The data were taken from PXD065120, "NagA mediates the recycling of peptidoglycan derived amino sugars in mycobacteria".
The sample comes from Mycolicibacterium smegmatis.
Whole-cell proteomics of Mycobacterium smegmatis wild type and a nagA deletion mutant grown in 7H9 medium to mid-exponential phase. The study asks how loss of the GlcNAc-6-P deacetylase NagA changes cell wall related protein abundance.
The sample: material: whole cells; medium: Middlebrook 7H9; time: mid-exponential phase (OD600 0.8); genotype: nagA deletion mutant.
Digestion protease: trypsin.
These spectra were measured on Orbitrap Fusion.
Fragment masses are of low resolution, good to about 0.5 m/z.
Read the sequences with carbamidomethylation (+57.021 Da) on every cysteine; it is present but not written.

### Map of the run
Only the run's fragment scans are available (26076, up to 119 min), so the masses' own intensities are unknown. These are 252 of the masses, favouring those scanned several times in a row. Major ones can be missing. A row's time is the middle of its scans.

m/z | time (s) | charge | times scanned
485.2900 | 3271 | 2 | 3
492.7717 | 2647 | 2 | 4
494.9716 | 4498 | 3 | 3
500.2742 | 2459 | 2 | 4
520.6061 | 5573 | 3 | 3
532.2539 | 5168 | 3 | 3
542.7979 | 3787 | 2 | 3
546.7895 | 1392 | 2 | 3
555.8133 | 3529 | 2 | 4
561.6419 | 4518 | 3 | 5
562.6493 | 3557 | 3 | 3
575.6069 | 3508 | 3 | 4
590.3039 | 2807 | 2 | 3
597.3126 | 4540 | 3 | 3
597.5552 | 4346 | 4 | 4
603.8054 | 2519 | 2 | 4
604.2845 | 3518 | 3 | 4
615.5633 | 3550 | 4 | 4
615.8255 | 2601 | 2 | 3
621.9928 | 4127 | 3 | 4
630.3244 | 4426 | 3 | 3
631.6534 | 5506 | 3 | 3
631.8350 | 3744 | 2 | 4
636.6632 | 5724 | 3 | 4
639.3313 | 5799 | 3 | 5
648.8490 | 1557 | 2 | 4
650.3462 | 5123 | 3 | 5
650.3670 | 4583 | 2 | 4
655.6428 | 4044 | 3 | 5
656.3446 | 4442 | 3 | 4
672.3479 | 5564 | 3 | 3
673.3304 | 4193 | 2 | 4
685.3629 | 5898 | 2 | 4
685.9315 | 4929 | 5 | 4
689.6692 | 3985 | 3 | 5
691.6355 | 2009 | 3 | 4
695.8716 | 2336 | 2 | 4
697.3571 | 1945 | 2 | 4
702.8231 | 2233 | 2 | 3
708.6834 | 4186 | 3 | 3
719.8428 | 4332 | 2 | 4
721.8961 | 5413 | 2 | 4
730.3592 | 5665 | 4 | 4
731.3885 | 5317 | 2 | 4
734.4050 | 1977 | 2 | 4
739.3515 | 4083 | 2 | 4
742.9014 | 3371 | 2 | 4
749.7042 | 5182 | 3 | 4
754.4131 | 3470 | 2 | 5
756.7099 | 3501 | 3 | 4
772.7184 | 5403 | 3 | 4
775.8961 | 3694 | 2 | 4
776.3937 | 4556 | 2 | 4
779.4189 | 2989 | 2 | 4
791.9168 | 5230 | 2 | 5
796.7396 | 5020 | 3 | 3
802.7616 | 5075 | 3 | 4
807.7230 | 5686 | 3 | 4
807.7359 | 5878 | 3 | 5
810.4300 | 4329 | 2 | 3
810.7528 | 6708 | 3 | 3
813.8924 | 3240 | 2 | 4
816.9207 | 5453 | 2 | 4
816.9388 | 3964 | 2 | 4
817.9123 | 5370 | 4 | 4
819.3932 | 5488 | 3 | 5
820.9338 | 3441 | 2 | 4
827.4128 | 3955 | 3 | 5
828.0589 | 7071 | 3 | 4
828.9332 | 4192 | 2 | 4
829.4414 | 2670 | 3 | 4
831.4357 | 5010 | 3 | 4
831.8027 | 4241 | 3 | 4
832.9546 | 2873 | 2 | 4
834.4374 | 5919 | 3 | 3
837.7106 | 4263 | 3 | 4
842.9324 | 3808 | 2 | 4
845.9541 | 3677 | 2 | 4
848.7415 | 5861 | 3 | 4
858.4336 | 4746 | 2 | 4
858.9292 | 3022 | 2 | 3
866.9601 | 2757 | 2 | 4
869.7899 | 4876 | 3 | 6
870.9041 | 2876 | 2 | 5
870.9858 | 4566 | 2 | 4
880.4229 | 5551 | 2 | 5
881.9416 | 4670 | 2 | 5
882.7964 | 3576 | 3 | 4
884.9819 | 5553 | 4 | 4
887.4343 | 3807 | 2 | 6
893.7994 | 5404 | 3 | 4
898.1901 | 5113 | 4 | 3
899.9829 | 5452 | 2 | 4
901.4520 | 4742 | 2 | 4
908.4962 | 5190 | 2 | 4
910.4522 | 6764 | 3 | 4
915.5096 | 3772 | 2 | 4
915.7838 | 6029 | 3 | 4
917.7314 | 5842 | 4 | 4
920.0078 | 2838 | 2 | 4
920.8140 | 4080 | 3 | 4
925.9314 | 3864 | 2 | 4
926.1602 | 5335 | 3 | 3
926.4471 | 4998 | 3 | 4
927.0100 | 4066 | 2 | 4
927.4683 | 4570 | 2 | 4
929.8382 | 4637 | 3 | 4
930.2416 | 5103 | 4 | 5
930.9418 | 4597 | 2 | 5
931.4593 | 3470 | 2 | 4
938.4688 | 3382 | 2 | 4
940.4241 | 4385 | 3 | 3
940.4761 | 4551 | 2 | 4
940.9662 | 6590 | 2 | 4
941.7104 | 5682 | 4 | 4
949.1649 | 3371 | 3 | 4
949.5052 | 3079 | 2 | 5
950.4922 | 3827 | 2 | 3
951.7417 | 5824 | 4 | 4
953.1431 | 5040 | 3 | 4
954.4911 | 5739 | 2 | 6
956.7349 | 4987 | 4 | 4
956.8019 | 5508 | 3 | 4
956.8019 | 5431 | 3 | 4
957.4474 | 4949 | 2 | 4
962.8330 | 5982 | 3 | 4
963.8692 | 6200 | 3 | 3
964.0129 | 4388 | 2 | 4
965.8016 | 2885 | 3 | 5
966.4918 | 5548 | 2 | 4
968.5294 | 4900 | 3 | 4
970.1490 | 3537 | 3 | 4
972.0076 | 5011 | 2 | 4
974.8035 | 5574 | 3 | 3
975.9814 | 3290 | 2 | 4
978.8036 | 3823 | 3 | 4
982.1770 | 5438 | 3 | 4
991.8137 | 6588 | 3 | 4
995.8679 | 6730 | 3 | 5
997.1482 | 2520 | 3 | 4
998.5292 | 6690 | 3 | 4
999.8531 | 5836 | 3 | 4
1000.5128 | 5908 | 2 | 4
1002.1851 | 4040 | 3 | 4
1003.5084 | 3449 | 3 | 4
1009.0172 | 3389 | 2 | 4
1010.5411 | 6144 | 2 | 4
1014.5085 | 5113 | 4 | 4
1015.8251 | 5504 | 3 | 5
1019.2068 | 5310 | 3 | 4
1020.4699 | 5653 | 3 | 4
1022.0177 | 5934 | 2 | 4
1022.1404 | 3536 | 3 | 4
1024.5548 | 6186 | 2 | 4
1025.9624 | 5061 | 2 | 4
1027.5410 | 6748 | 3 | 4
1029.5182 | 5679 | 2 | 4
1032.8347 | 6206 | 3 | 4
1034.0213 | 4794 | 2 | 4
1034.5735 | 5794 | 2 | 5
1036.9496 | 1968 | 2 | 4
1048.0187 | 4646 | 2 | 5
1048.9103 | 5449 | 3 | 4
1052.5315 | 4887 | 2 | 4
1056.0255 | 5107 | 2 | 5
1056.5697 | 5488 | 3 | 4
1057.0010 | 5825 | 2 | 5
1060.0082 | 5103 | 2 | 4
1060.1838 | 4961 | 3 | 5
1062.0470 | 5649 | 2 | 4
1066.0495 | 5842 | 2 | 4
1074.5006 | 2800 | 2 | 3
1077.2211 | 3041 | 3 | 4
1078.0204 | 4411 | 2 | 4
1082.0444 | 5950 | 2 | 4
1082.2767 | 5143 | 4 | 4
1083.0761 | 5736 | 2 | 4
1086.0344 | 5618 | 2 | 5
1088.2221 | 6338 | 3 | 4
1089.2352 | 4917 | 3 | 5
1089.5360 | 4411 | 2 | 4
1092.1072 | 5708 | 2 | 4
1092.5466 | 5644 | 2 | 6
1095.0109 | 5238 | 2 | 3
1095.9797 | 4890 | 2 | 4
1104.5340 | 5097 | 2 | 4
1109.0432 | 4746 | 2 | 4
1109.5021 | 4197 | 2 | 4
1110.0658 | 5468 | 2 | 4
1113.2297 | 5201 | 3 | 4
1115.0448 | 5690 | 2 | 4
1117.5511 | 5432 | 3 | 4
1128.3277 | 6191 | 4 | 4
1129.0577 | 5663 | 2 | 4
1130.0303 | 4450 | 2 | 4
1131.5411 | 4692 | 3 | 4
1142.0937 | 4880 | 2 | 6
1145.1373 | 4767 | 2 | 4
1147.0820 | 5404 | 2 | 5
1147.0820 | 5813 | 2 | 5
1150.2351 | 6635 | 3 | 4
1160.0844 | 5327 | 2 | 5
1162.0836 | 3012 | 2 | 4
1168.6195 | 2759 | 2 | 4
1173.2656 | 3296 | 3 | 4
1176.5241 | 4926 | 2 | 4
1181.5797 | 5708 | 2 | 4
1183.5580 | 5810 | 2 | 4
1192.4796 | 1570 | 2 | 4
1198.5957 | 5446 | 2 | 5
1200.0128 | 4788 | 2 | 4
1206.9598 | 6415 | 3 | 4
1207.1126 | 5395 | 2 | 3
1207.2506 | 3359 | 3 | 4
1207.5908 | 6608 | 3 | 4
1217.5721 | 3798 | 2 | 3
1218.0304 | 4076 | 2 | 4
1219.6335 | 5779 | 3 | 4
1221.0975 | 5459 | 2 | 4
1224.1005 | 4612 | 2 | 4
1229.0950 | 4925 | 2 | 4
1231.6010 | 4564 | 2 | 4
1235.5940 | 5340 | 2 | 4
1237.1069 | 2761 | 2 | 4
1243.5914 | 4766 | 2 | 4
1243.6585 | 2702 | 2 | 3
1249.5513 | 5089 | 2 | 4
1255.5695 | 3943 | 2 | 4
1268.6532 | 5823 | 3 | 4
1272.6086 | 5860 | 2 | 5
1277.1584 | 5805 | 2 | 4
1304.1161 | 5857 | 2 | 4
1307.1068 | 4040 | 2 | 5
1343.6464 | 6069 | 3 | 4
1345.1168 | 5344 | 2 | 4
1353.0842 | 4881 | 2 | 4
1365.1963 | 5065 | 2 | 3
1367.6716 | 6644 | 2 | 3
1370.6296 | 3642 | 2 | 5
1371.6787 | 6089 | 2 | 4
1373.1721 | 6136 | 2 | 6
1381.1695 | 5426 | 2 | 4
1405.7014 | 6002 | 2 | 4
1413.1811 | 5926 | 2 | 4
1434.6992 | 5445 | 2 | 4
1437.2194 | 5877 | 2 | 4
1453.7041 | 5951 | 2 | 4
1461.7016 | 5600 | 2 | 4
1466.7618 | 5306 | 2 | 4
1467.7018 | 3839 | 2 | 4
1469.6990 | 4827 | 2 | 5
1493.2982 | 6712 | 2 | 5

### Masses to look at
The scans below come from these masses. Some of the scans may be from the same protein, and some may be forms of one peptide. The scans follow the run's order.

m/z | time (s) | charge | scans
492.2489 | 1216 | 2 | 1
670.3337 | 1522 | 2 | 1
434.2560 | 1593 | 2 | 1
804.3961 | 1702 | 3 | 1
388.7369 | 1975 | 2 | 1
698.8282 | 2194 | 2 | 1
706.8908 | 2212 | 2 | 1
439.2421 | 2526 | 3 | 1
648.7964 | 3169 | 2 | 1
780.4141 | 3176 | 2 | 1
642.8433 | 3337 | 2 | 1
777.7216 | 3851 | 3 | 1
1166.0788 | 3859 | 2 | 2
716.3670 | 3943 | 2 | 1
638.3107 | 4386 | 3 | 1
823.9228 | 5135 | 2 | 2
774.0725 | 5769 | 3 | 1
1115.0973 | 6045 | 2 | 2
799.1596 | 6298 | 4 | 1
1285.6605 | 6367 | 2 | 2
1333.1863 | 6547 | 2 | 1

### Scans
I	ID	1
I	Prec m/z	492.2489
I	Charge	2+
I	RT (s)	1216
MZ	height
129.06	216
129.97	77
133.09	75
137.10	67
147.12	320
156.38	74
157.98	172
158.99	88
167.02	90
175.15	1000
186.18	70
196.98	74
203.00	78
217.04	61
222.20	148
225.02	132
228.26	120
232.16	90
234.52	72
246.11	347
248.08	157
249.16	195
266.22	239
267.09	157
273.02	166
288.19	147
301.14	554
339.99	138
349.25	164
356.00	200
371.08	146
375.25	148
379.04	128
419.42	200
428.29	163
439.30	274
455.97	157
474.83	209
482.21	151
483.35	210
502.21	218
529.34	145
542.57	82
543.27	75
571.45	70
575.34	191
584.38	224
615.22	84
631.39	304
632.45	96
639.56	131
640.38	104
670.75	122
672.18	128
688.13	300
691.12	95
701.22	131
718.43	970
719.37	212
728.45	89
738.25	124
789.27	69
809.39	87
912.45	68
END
Annotation:
175.15,y1 +R
502.21,y4 +LVD
631.39,y5 +E
718.43,y6 +S
428.29,y7^2+ +H
912.45,y8 +G
129.06,b2 +AG
266.22,b3 +H
482.21,b5 +SE
809.39,b8 +LVD
248.08,b3-18
483.35,precursor-18^2+
632.45,y5 iso1
719.37,y6 iso1
Proposed peptides:
1. AGHSELVDR (99%)
Source protein: Prokaryotic metallothionein (MSMEG_1766, A0QTA0)

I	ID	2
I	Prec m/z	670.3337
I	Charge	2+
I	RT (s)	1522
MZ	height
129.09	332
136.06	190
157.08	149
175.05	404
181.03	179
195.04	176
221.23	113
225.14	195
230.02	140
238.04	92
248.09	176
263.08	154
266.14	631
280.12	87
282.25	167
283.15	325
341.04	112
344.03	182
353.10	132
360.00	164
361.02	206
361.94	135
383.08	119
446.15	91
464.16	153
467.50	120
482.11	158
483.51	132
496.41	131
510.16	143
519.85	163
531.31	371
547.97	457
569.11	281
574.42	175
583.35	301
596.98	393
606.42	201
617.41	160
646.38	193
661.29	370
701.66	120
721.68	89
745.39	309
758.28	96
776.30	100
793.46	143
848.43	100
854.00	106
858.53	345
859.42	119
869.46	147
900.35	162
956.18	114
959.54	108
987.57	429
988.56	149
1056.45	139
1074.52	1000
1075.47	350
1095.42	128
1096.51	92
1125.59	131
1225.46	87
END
Against scan 1, this peptide measures about 356.17 Da heavier. The peaks in common include scan 1's b2, b3 and b5. Moved by the same mass, divided by the ion's charge: that scan's y1 to 531.31 (y5 here), y4 to 858.53 (y8 here), y5 to 987.57 (y9 here), y6 to 1074.52 (y10 here), y7^2+ to 606.42 (y11^2+ here).
Annotation:
175.05,y2 +VG
531.31,y5 +REA
646.38,y6 +D
745.39,y7 +V
858.53,y8 +L
987.57,y9 +E
1074.52,y10 +S
606.42,y11^2+ +H
129.09,b2 +AG
266.14,b3 +H
353.10,b4 +S
482.11,b5 +E
547.97,b10^2+
583.35,b11^2+ +A
157.08,y2-18
248.09,b3-18
464.16,b5-18
661.29,precursor-18^2+
859.42,y8 iso1
988.56,y9 iso1
1075.47,y10 iso1
Proposed peptides:
1. AGHSELVDREAVG (99%)
Source protein: Prokaryotic metallothionein (MSMEG_1766, A0QTA0)

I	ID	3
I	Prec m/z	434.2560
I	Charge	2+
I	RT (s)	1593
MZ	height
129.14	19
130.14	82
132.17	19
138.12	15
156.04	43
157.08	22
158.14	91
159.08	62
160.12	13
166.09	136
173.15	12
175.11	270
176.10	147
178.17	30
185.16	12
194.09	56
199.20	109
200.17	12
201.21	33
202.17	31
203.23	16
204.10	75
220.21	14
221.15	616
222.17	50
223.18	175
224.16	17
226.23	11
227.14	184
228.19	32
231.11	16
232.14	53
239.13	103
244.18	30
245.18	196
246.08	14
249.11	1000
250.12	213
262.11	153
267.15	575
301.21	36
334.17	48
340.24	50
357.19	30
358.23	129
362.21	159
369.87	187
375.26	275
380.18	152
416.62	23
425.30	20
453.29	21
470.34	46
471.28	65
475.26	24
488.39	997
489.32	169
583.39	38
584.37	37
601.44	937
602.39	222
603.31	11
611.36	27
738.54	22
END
Annotation:
175.11,y1 +R
262.11,y2 +S
375.26,y3 +L
488.39,y4 +L
601.44,y5 +L
301.21,y5^2+
267.15,b2 +HE
380.18,b3 +L
158.14,y1-17
244.18,y2-18
358.23,y3-17
470.34,y4-18
471.28,y4-17
583.39,y5-18
249.11,b2-18
362.21,b3-18
475.26,b4-18
239.13,a2
489.32,y4 iso1
602.39,y5 iso1
Proposed peptides:
1. HELLLSR (65%)
2. EHLLLSR (35%)
Source protein: Precorrin-6x reductase (cobK, A0QZ29), if the peptide is right

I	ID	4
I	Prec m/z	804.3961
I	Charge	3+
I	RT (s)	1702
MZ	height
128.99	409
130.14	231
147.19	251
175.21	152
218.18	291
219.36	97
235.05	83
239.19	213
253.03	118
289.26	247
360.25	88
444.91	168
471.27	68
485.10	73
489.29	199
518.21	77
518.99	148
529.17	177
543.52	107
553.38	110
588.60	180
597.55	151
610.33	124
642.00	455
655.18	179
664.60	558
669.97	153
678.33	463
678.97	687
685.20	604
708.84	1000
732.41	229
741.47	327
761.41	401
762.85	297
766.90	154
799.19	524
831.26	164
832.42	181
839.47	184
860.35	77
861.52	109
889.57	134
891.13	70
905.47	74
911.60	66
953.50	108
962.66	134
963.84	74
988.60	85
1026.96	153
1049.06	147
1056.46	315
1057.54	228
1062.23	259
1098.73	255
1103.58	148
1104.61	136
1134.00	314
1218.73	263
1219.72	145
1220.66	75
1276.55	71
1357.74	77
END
Annotation:
147.19,y1 +K
218.18,y2 +A
289.26,y3 +A
360.25,y4 +A
489.29,y5 +E
444.91,y8^2+ +HFD
1056.46,y10 +PA
597.55,y11^2+ +H
655.18,y12^2+ +D
518.21,y14^3+ +KD
861.52,y16^2+ +AV
761.41,b7
860.35,b8 +V
988.60,b9 +K
1103.58,b10 +D
1218.73,b11 +D
678.33,b12^2+ +H
485.10,b13^3+ +P
762.85,b14^2+ +A
831.26,b15^2+ +H
642.00,b17^3+ +FD
1026.96,b18^2+ +E
1062.23,b19^2+ +A
732.41,b20^3+ +A
471.27,y5-18
239.19,b2-17
832.42,a8
128.99,b2^2+ or y1-18
1057.54,y10 iso1
1219.72,b11 iso1
Proposed peptides:
1. VREFSAAVKDDHPAHFDEAAAK (99%)
Source protein: UPF0336 protein MSMEG_0948 (MSMEG_0948, A0QR13)

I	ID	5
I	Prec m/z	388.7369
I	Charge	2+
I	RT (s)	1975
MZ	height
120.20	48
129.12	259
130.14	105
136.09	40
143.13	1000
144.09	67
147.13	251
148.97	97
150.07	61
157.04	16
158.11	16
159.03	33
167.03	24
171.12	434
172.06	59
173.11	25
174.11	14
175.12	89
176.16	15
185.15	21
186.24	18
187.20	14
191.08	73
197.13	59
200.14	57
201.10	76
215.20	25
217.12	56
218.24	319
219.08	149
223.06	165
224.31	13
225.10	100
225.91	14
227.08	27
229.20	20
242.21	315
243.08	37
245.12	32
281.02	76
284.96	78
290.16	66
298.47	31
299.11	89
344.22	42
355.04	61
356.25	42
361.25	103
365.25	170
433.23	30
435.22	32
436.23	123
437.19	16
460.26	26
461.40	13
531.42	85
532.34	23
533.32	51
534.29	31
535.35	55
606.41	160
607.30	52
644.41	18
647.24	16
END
Annotation:
147.13,y1 +K
218.24,y2 +A
365.25,y3 +F
436.23,y4 +A
535.35,y5 +V
606.41,y6 +A
171.12,b2 +AV
242.21,b3 +A
129.12,y1-18
200.14,y2-18
143.13,a2
120.20,immonium F
437.19,y4 iso1
607.30,y6 iso1
Proposed peptides:
1. AVAVAFAK (99%)
Source protein: Short-chain dehydrogenase/reductase SDR (MSMEI_1739, I7G4W0)

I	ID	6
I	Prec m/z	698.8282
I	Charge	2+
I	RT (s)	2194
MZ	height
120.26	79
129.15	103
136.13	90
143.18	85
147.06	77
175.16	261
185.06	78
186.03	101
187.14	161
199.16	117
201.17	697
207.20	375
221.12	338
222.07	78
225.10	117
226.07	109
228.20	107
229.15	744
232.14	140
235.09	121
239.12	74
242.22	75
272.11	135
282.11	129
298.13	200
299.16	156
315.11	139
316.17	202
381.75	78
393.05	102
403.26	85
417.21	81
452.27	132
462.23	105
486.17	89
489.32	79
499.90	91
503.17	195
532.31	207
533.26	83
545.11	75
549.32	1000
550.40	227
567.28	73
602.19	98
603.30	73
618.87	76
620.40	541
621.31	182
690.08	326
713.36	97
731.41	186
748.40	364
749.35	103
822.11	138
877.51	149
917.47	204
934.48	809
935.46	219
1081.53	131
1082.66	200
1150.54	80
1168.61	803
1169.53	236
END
Annotation:
175.16,y1 +R
452.27,y3 +YN
549.32,y4 +P
620.40,y5 +A
748.40,y6 +Q
877.51,y7 +E
934.48,y8 +G
1081.53,y9 +F
1168.61,y10 +S
229.15,b2 +VE
316.17,b3 +S
272.11,y2-17
731.41,y6-17
1150.54,y10-18
298.13,b3-18
201.17,a2
532.31,y4-17 or y9-18^2+
917.47,y8-17 or a9
690.08,precursor-18^2+
120.26,immonium F
136.13,immonium Y
550.40,y4 iso1
621.31,y5 iso1
749.35,y6 iso1
935.46,y8 iso1
1169.53,y10 iso1
Proposed peptides:
1. VESFGEQAPYNR (99%)
Source protein: Short-chain dehydrogenase/reductase SDR (MSMEI_1739, I7G4W0)

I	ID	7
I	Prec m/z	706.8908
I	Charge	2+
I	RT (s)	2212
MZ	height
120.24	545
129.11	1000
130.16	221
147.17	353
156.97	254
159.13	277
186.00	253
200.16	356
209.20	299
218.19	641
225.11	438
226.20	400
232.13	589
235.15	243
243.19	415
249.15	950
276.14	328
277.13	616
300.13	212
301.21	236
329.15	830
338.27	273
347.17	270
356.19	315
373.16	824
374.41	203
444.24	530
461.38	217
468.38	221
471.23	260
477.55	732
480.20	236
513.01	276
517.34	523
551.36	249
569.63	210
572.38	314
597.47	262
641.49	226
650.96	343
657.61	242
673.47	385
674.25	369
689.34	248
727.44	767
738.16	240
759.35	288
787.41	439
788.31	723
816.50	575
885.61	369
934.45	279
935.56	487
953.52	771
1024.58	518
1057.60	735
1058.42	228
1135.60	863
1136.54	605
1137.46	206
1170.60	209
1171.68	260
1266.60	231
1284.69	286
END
Annotation:
147.17,y1 +K
218.19,y2 +A
347.17,y3 +E
517.34,y5 +GL
727.44,y7 +PL
885.61,y9 +GT
1057.60,y11 +GD
1170.60,y12 +I
1284.69,y13 +N
243.19,b2 +KN
356.19,b3 +I
953.52,b10
129.11,y1-18
200.16,y2-18
225.11,b2-18
338.27,b3-18
935.56,b10-18
1058.42,y11 iso1
Proposed peptides:
1. KNIGDGTPLGLEAK (99%)
Source protein: Adenylate kinase (adk, A0QSH8)

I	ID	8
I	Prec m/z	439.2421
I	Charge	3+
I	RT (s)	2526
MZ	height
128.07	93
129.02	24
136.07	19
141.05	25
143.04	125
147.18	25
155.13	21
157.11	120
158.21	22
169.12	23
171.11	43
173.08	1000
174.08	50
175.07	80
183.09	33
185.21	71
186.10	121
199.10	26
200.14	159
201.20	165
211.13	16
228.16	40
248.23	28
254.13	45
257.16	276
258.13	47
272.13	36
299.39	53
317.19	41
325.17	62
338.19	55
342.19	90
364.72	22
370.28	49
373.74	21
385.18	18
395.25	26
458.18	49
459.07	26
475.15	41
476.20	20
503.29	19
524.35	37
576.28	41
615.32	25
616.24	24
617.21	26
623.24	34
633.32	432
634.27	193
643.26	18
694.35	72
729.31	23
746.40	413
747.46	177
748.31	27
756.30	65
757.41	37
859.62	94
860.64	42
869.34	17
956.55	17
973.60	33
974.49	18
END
Annotation:
175.07,y1 +R
338.19,y2 +Y
475.15,y3 +H
576.28,y4 +T
633.32,y5 +G
317.19,y5^2+
746.40,y6 +I
373.74,y6^2+
859.62,y7 +I
973.60,y8 +N
201.20,b2 +SI
272.13,b3 +A
342.19,b7^2+
157.11,y1-18
458.18,y3-17
183.09,b2-18
254.13,b3-18
173.08,a2
136.07,immonium Y
634.27,y5 iso1
747.46,y6 iso1
860.64,y7 iso1
974.49,y8 iso1
Proposed peptides:
1. SIAANIIGTHYR (99%)
Source protein: UPF0336 protein MSMEG_0948 (MSMEG_0948, A0QR13)

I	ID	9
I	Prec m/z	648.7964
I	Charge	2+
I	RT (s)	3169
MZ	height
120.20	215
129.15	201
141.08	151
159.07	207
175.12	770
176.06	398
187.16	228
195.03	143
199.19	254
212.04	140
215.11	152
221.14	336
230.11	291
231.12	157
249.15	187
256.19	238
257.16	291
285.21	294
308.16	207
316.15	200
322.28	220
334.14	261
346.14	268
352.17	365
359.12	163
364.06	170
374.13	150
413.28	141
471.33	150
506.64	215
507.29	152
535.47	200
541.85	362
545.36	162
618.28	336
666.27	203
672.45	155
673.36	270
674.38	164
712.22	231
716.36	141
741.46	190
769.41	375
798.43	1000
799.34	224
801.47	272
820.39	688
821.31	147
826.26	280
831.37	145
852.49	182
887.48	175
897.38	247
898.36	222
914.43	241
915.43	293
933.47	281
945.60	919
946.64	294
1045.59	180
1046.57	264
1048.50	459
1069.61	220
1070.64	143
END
Annotation:
175.12,y1 +R
618.28,y4 +EQW
820.39,y6 +SD
933.47,y7 +I
1048.50,y8 +D
249.15,b2 +FT
364.06,b3 +D
471.33,y3-18
716.36,y5-17
915.43,y7-18
346.14,b3-18
221.14,a2
159.07,immonium W
821.31,y6 iso1
Proposed peptides:
1. FTDISDEQWR (99%)
Source protein: Short-chain dehydrogenase/reductase SDR (MSMEI_1739, I7G4W0)

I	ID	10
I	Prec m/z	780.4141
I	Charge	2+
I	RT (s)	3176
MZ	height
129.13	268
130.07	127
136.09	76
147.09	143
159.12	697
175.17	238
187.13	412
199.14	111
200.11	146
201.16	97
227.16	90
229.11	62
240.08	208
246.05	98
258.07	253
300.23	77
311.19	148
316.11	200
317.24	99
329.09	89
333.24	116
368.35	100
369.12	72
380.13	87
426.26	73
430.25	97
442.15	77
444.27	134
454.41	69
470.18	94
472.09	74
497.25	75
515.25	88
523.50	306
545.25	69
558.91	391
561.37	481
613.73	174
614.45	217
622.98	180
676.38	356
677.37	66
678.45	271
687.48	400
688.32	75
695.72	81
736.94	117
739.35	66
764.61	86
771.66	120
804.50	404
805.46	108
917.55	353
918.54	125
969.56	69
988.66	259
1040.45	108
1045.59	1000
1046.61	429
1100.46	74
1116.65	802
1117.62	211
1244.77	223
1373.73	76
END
Annotation:
175.17,y1 +R
246.05,y2 +A
317.24,y3 +A
430.25,y4 +L
561.37,y5 +M
676.38,y6 +D
804.50,y7 +K
917.55,y8 +L
988.66,y9 +A
1045.59,y10 +G
523.50,y10^2+
1116.65,y11 +A
558.91,y11^2+
1244.77,y12 +Q
622.98,y12^2+
1373.73,y13 +E
687.48,y13^2+
736.94,y14^2+ +V
187.13,b2 +SV
316.11,b3 +E
444.27,b4 +Q
515.25,b5 +A
229.11,y2-17
300.23,y3-17
678.45,y13-18^2+
426.26,b4-18
497.25,b5-18
739.35,b8-17
159.12,a2
771.66,precursor-18^2+
677.37,y6 iso1
805.46,y7 iso1
918.54,y8 iso1
1046.61,y10 iso1
1117.62,y11 iso1
Proposed peptides:
1. SVEQAGALKDMLAAR (99%)
Source protein: Adenylate kinase (adk, A0QSH8)

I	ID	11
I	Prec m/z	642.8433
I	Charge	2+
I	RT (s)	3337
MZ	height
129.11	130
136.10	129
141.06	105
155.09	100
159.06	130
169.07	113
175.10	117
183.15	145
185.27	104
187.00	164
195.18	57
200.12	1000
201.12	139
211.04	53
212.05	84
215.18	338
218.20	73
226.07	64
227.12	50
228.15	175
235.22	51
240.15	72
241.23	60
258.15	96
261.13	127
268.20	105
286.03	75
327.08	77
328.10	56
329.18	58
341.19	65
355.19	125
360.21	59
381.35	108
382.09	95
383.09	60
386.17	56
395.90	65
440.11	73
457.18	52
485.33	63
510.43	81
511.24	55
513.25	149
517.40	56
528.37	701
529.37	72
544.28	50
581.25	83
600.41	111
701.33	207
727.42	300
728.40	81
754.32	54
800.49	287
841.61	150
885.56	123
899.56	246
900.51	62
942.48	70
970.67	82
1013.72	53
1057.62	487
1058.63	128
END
Relative to scan 7, this peptide measures about 128.10 Da lighter. The peaks in common include scan 7's y2, y5, y7, y9 and y11. Moved by the same mass: scan 7's b3 to 228.15 (b2 here).
Annotation:
218.20,y2 +AK
517.40,y5 +GLE
727.42,y7 +PL
885.56,y9 +GT
1057.62,y11 +GD
228.15,b2 +NI
457.18,b5 +GDG
129.11,y1-18
329.18,y3-18
211.04,b2-17
268.20,b3-17
382.09,b4-18
440.11,b5-17
200.12,a2
728.40,y7 iso1
1058.63,y11 iso1
Proposed peptides:
1. NIGDGTPLGLEAK (99%)
Source protein: Adenylate kinase (adk, A0QSH8)

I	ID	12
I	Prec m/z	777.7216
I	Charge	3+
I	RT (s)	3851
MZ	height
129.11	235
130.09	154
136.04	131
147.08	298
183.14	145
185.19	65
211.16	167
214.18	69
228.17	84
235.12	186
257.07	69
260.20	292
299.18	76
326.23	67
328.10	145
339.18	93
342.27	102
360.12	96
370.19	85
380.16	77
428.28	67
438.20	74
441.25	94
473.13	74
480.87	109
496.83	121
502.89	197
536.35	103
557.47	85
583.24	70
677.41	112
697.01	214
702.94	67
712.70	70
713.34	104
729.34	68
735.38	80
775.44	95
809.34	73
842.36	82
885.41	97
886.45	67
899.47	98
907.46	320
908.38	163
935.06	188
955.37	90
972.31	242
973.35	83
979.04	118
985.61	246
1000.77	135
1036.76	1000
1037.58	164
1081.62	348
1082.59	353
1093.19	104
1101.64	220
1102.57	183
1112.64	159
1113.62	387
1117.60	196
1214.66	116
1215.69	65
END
Annotation:
147.08,y1 +K
260.20,y2 +L
809.34,y6
1101.64,y8 +EY
1214.66,y9 +L
713.34,y11^2+ +PL
677.41,b5
339.18,b5^2+
907.46,b7 +TE
502.89,b8^2+ +P
1117.60,b9 +L
979.04,b15^2+
1036.76,b16^2+ +D
1093.19,b17^2+ +L
129.11,y1-18
235.12,a2
136.04,immonium Y
908.38,b7 iso1
1102.57,y8 iso1
1215.69,y9 iso1
Proposed peptides:
1. VYREETEPLLEYYRDDLK (99%)
Source protein: Adenylate kinase (adk, A0QSH8)

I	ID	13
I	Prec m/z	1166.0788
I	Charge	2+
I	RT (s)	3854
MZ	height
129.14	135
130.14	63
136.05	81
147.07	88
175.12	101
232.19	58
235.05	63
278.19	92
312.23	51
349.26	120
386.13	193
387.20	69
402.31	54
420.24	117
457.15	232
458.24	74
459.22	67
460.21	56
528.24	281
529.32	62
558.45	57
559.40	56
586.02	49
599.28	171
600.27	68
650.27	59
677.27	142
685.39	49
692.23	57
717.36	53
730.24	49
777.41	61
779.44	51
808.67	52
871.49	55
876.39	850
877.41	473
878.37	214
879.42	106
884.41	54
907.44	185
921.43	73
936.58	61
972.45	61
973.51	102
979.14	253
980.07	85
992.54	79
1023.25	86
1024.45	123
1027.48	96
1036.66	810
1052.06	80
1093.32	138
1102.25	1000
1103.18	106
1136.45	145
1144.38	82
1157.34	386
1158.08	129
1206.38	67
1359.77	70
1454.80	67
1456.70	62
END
Same neutral mass as scan 12, at another charge and at about the same time. The peaks in common include scan 12's b5, b7, b15^2+, b16^2+, b17^2+ and y1.
Annotation:
147.07,y1 +K
972.45,y7
777.41,y12^2+
677.27,b5
907.44,b7 +TE
1359.77,b11
979.14,b15^2+
1036.66,b16^2+ +D
1093.32,b17^2+ +L
129.14,y1-18
402.31,b3-17
235.05,a2
1157.34,precursor-18^2+
136.05,immonium Y
Proposed peptides:
1. VYREETEPLLEYYRDDLK (99%)
Source protein: Adenylate kinase (adk, A0QSH8)

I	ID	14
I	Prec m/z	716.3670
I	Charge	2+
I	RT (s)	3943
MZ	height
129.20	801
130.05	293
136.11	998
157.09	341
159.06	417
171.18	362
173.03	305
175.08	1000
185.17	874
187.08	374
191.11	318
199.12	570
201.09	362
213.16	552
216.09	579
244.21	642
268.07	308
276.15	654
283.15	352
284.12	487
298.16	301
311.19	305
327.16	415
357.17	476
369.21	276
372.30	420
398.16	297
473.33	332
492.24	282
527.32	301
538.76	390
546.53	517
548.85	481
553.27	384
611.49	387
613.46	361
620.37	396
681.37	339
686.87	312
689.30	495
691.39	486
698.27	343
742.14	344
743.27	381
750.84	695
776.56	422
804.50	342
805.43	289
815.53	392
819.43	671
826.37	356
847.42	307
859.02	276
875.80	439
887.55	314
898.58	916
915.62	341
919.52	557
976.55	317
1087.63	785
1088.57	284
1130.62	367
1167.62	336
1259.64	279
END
Annotation:
244.21,y2 +PK
620.37,y6
691.39,y7 +A
804.50,y8 +I
1087.63,y10 +PW
216.09,b2 +NT
199.12,b2-17
327.16,b3-18
136.11,immonium Y
159.06,immonium W
1088.57,y10 iso1
Proposed peptides:
1. NTEPWIAAAAYPK (99%)
Source protein: Peptidase S9 prolyl oligopeptidase catalytic domain-containing protein (MSMEI_4602, I7FQM8)

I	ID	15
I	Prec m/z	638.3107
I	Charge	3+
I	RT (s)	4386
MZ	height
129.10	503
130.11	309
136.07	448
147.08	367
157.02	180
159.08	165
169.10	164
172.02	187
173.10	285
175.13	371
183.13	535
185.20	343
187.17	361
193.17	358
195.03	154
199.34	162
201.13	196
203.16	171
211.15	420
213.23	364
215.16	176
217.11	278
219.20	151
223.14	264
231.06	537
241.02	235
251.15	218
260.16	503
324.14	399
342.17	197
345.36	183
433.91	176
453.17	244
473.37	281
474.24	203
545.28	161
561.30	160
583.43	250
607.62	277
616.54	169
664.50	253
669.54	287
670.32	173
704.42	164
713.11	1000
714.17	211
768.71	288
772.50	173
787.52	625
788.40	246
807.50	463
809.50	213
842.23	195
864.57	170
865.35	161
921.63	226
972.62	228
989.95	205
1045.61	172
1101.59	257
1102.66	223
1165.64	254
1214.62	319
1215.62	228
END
Relative to scan 12, this peptide measures about 418.23 Da lighter. The peaks in common include that scan's y1, y2, y6, y8, y9 and y11^2+.
Annotation:
147.08,y1 +K
260.16,y2 +L
809.50,y6
972.62,y7 +Y
1101.59,y8 +E
1214.62,y9 +L
664.50,y10^2+ +L
713.11,y11^2+ +P
129.10,y1-18
241.02,b2-18
342.17,b3-18
231.06,a2
136.07,immonium Y
1102.66,y8 iso1
1215.62,y9 iso1
Proposed peptides:
1. EETEPLLEYYRDDLK (99%)
Source protein: Adenylate kinase (adk, A0QSH8)

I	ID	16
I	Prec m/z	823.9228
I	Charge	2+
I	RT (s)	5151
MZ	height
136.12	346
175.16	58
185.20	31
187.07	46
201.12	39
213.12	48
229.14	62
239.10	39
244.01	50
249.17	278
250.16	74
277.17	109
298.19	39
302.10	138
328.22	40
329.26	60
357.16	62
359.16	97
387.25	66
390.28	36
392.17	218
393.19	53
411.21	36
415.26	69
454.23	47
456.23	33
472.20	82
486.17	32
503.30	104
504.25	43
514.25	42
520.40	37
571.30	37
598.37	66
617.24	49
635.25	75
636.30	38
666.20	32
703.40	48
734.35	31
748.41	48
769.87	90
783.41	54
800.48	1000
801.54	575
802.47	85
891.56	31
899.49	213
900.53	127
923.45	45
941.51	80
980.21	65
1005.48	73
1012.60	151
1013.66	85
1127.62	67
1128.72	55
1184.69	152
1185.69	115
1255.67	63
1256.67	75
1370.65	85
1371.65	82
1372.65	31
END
Annotation:
175.16,y1 +R
390.28,y3 +TN
503.30,y4 +L
703.40,y6 +AE
800.48,y7 +P
899.49,y8 +V
1012.60,y9 +L
1127.62,y10 +D
1184.69,y11 +G
1255.67,y12 +A
1370.65,y13 +D
277.17,b2 +YL
392.17,b3 +D
635.25,b6 +AGD
748.41,b7 +L
783.41,y7-17
617.24,b6-18
249.17,a2
393.19,b3 iso1
504.25,y4 iso1
636.30,b6 iso1
801.54,y7 iso1
900.53,y8 iso1
1013.66,y9 iso1
1128.72,y10 iso1
1185.69,y11 iso1
1371.65,y13 iso1
Proposed peptides:
1. YLDAGDLVPAELTNR (99%)
Source protein: Adenylate kinase (adk, A0QSH8)

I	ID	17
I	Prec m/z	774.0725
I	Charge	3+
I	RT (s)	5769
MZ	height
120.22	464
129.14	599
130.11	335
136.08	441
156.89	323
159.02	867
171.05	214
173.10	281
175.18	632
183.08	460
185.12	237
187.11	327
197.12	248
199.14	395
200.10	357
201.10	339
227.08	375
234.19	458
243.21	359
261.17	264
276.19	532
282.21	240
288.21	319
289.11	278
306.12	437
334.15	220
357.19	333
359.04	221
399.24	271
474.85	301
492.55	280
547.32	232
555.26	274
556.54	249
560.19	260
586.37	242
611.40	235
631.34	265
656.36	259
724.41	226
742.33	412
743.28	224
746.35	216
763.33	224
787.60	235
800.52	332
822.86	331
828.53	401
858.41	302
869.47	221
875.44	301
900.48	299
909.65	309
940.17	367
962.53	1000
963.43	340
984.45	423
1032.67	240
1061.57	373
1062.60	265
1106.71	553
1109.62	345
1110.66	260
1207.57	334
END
Annotation:
175.18,y1 +R
276.19,y2 +T
631.34,y5 +ELL
746.35,y6 +D
875.44,y7 +E
962.53,y8 +S
1061.57,y9 +V
742.33,b7
984.45,b9 +LE
586.37,y10-18^2+
555.26,b5-17
724.41,b7-18 or y12-18^2+
120.22,immonium F
743.28,b7 iso1
963.43,y8 iso1
1062.60,y9 iso1
Proposed peptides:
1. NTKLDAVLEFQVSEDELLTR (99%)
Source protein: Adenylate kinase (adk, A0QSH8)

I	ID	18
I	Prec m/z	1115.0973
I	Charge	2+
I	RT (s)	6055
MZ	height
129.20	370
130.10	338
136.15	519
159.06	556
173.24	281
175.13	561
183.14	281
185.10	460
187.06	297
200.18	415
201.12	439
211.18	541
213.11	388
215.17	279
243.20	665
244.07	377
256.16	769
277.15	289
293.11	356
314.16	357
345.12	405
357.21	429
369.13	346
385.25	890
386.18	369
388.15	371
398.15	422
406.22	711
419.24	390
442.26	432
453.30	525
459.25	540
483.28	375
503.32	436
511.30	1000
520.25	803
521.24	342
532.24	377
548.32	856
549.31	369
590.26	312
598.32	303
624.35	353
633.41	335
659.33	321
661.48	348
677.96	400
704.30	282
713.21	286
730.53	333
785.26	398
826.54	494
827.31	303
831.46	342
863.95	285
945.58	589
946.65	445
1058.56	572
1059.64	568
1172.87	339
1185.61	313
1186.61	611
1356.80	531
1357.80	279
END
Annotation:
175.13,y1 +R
345.12,y3 +GL
459.25,y4 +N
659.33,y6 +SI
730.53,y7 +A
831.46,y8 +T
945.58,y9 +N
1356.80,y14
785.26,y16^2+ +PD
256.16,b3 +AAL
385.25,b4 +E
548.32,b5 +Y
661.48,b6 +L
1058.56,b11 or y10
136.15,immonium Y
549.31,b5 iso1
946.65,y9 iso1
1357.80,y14 iso1
Proposed peptides:
1. AALEYLPDGGAIINTASINGLR (99%)
Source protein: Short-chain dehydrogenase/reductase SDR (MSMEI_1739, I7G4W0)

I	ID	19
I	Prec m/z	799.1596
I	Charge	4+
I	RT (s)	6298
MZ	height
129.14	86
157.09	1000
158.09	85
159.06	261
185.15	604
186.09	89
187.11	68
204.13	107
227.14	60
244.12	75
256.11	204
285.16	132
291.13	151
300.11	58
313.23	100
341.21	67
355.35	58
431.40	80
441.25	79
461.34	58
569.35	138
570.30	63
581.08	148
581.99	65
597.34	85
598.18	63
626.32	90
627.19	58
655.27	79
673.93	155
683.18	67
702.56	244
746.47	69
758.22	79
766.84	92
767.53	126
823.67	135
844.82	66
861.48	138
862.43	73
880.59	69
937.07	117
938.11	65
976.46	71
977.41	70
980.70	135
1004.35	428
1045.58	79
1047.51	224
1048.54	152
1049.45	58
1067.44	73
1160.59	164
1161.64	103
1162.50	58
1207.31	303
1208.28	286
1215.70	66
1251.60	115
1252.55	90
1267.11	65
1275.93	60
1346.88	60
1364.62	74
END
Annotation:
204.13,y2 +GK
291.13,y3 +S
461.34,y5 +GI
746.47,y7 +RE
861.48,y8 +D
431.40,y8^2+
976.46,y9 +D
1047.51,y10 +A
1160.59,y11 +L
673.93,y12^2+ +W
702.56,y13^2+ +G
766.84,y14^2+ +E
823.67,y15^2+ +L
1207.31,y22^2+
185.15,b2 +AL
256.11,b3 +A
129.14,y1-18
626.32,b6-18
1215.70,b22-18^2+
157.09,a2
341.21,a4
581.08,y11^2+ or y16-18^3+
159.06,immonium W
862.43,y8 iso1
1048.54,y10 iso1
1161.64,y11 iso1
Proposed peptides:
1. ALALQFHPEVDVDLLEGWLADDREGISGK (99%)
Source protein: Glutamine amidotransferase class-I (MSMEI_4116, I7FPD2)

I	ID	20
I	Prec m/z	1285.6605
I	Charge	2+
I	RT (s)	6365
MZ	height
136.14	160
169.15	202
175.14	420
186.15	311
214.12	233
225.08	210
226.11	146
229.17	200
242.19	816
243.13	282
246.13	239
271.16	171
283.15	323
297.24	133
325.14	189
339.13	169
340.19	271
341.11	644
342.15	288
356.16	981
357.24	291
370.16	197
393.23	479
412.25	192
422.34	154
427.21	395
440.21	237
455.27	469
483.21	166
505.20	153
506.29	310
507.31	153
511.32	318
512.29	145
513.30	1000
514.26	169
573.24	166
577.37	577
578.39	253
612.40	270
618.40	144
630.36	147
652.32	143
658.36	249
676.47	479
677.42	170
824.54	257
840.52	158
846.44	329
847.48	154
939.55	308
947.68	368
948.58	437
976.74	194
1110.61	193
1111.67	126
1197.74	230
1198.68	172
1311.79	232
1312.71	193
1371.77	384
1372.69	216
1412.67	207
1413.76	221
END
Annotation:
175.14,y1 +R
246.13,y2 +A
513.30,y5 +PLG
612.40,y6 +V
824.54,y8 +VI
939.55,y9 +D
1371.77,y13
229.17,b2 +VE
427.21,b4 +TP
840.52,b9
652.32,b7-18
136.14,immonium Y
514.26,y5 iso1
1372.69,y13 iso1
Proposed peptides:
1. VETPAGDVAFPDPTAYDVIVPLGAR (90%)
Source protein: Glutamine amidotransferase class-I (MSMEI_4116, I7FPD2)

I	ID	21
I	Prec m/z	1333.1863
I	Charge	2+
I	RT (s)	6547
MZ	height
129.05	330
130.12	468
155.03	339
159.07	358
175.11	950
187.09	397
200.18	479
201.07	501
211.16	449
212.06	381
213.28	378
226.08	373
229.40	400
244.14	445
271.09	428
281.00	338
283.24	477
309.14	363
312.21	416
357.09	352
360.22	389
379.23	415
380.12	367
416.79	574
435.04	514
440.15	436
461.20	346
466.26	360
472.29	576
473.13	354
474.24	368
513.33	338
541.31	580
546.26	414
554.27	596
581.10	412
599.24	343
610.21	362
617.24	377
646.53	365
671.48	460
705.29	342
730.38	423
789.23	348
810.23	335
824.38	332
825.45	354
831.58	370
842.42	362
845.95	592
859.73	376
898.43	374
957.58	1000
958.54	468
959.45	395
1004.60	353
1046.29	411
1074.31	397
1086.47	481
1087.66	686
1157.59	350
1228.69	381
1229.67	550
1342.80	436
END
Annotation:
175.11,y1 +R
789.23,y7
957.58,y9 +PA
1086.47,y10 +E
1157.59,y11 +A
1228.69,y12 +A
671.48,y13^2+ +L
155.03,b2 +GP
958.54,y9 iso1
Proposed peptides:
1. GPGVNPFGDEALAVLAAEPAMAGILER (90%)
Source protein: Septum formation initiator subfamily protein, putative (MSMEG_5414, A0R3B7)

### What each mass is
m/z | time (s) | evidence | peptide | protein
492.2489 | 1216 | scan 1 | AGHSELVDR | Prokaryotic metallothionein (A0QTA0)
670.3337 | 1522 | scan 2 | AGHSELVDREAVG | Prokaryotic metallothionein (A0QTA0)
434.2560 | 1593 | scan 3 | HELLLSR (uncertain) | cobK, if the peptide is right
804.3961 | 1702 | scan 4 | VREFSAAVKDDHPAHFDEAAAK | UPF0336 protein MSMEG_0948 (A0QR13)
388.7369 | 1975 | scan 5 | AVAVAFAK | Short-chain dehydrogenase/reductase SDR (I7G4W0)
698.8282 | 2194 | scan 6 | VESFGEQAPYNR | Short-chain dehydrogenase/reductase SDR (I7G4W0)
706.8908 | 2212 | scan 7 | KNIGDGTPLGLEAK | adk
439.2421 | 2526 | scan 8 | SIAANIIGTHYR | UPF0336 protein MSMEG_0948 (A0QR13)
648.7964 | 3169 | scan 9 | FTDISDEQWR | Short-chain dehydrogenase/reductase SDR (I7G4W0)
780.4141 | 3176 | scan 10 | SVEQAGALKDMLAAR | adk
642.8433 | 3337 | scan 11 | NIGDGTPLGLEAK | adk
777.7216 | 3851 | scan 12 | VYREETEPLLEYYRDDLK | adk
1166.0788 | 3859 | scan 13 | VYREETEPLLEYYRDDLK | adk
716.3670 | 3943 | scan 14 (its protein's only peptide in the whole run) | NTEPWIAAAAYPK | Peptidase S9 prolyl oligopeptidase catalytic domain-containing protein (I7FQM8) (rests on one peptide)
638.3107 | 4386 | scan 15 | EETEPLLEYYRDDLK | adk
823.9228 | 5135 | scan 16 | YLDAGDLVPAELTNR | adk
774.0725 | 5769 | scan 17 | NTKLDAVLEFQVSEDELLTR | adk
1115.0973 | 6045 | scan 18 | AALEYLPDGGAIINTASINGLR | Short-chain dehydrogenase/reductase SDR (I7G4W0)
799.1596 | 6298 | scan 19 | ALALQFHPEVDVDLLEGWLADDREGISGK | Glutamine amidotransferase class-I (I7FPD2)
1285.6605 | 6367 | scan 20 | VETPAGDVAFPDPTAYDVIVPLGAR | Glutamine amidotransferase class-I (I7FPD2)
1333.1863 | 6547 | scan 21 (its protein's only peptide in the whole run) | GPGVNPFGDEALAVLAAEPAMAGILER | Septum formation initiator subfamily protein, putative (A0R3B7) (rests on one peptide)

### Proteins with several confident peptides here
- Scans 1 and 2: 2 peptides of Prokaryotic metallothionein (MSMEG_1766, A0QTA0). These scans cover residues 69-81 of its 81 residues.
- Scans 4 and 8: 2 peptides of UPF0336 protein MSMEG_0948 (MSMEG_0948, A0QR13). These scans cover residues 2-13 and 25-46 of its 177 residues.
- Scans 5, 6, 9 and 18: 4 peptides of Short-chain dehydrogenase/reductase SDR (MSMEI_1739, I7G4W0). These scans cover residues 65-72, 145-154, 170-191 and 246-257 of its 295 residues.
- Scans 7, 10, 11, 12, 13, 15, 16 and 17: 7 peptides of Adenylate kinase (adk, A0QSH8). These scans cover residues 37-50, 52-66, 89-123 and 143-160 of its 181 residues.
- Scans 19 and 20: 2 peptides of Glutamine amidotransferase class-I (MSMEI_4116, I7FPD2). These scans cover residues 47-71 and 177-205 of its 246 residues.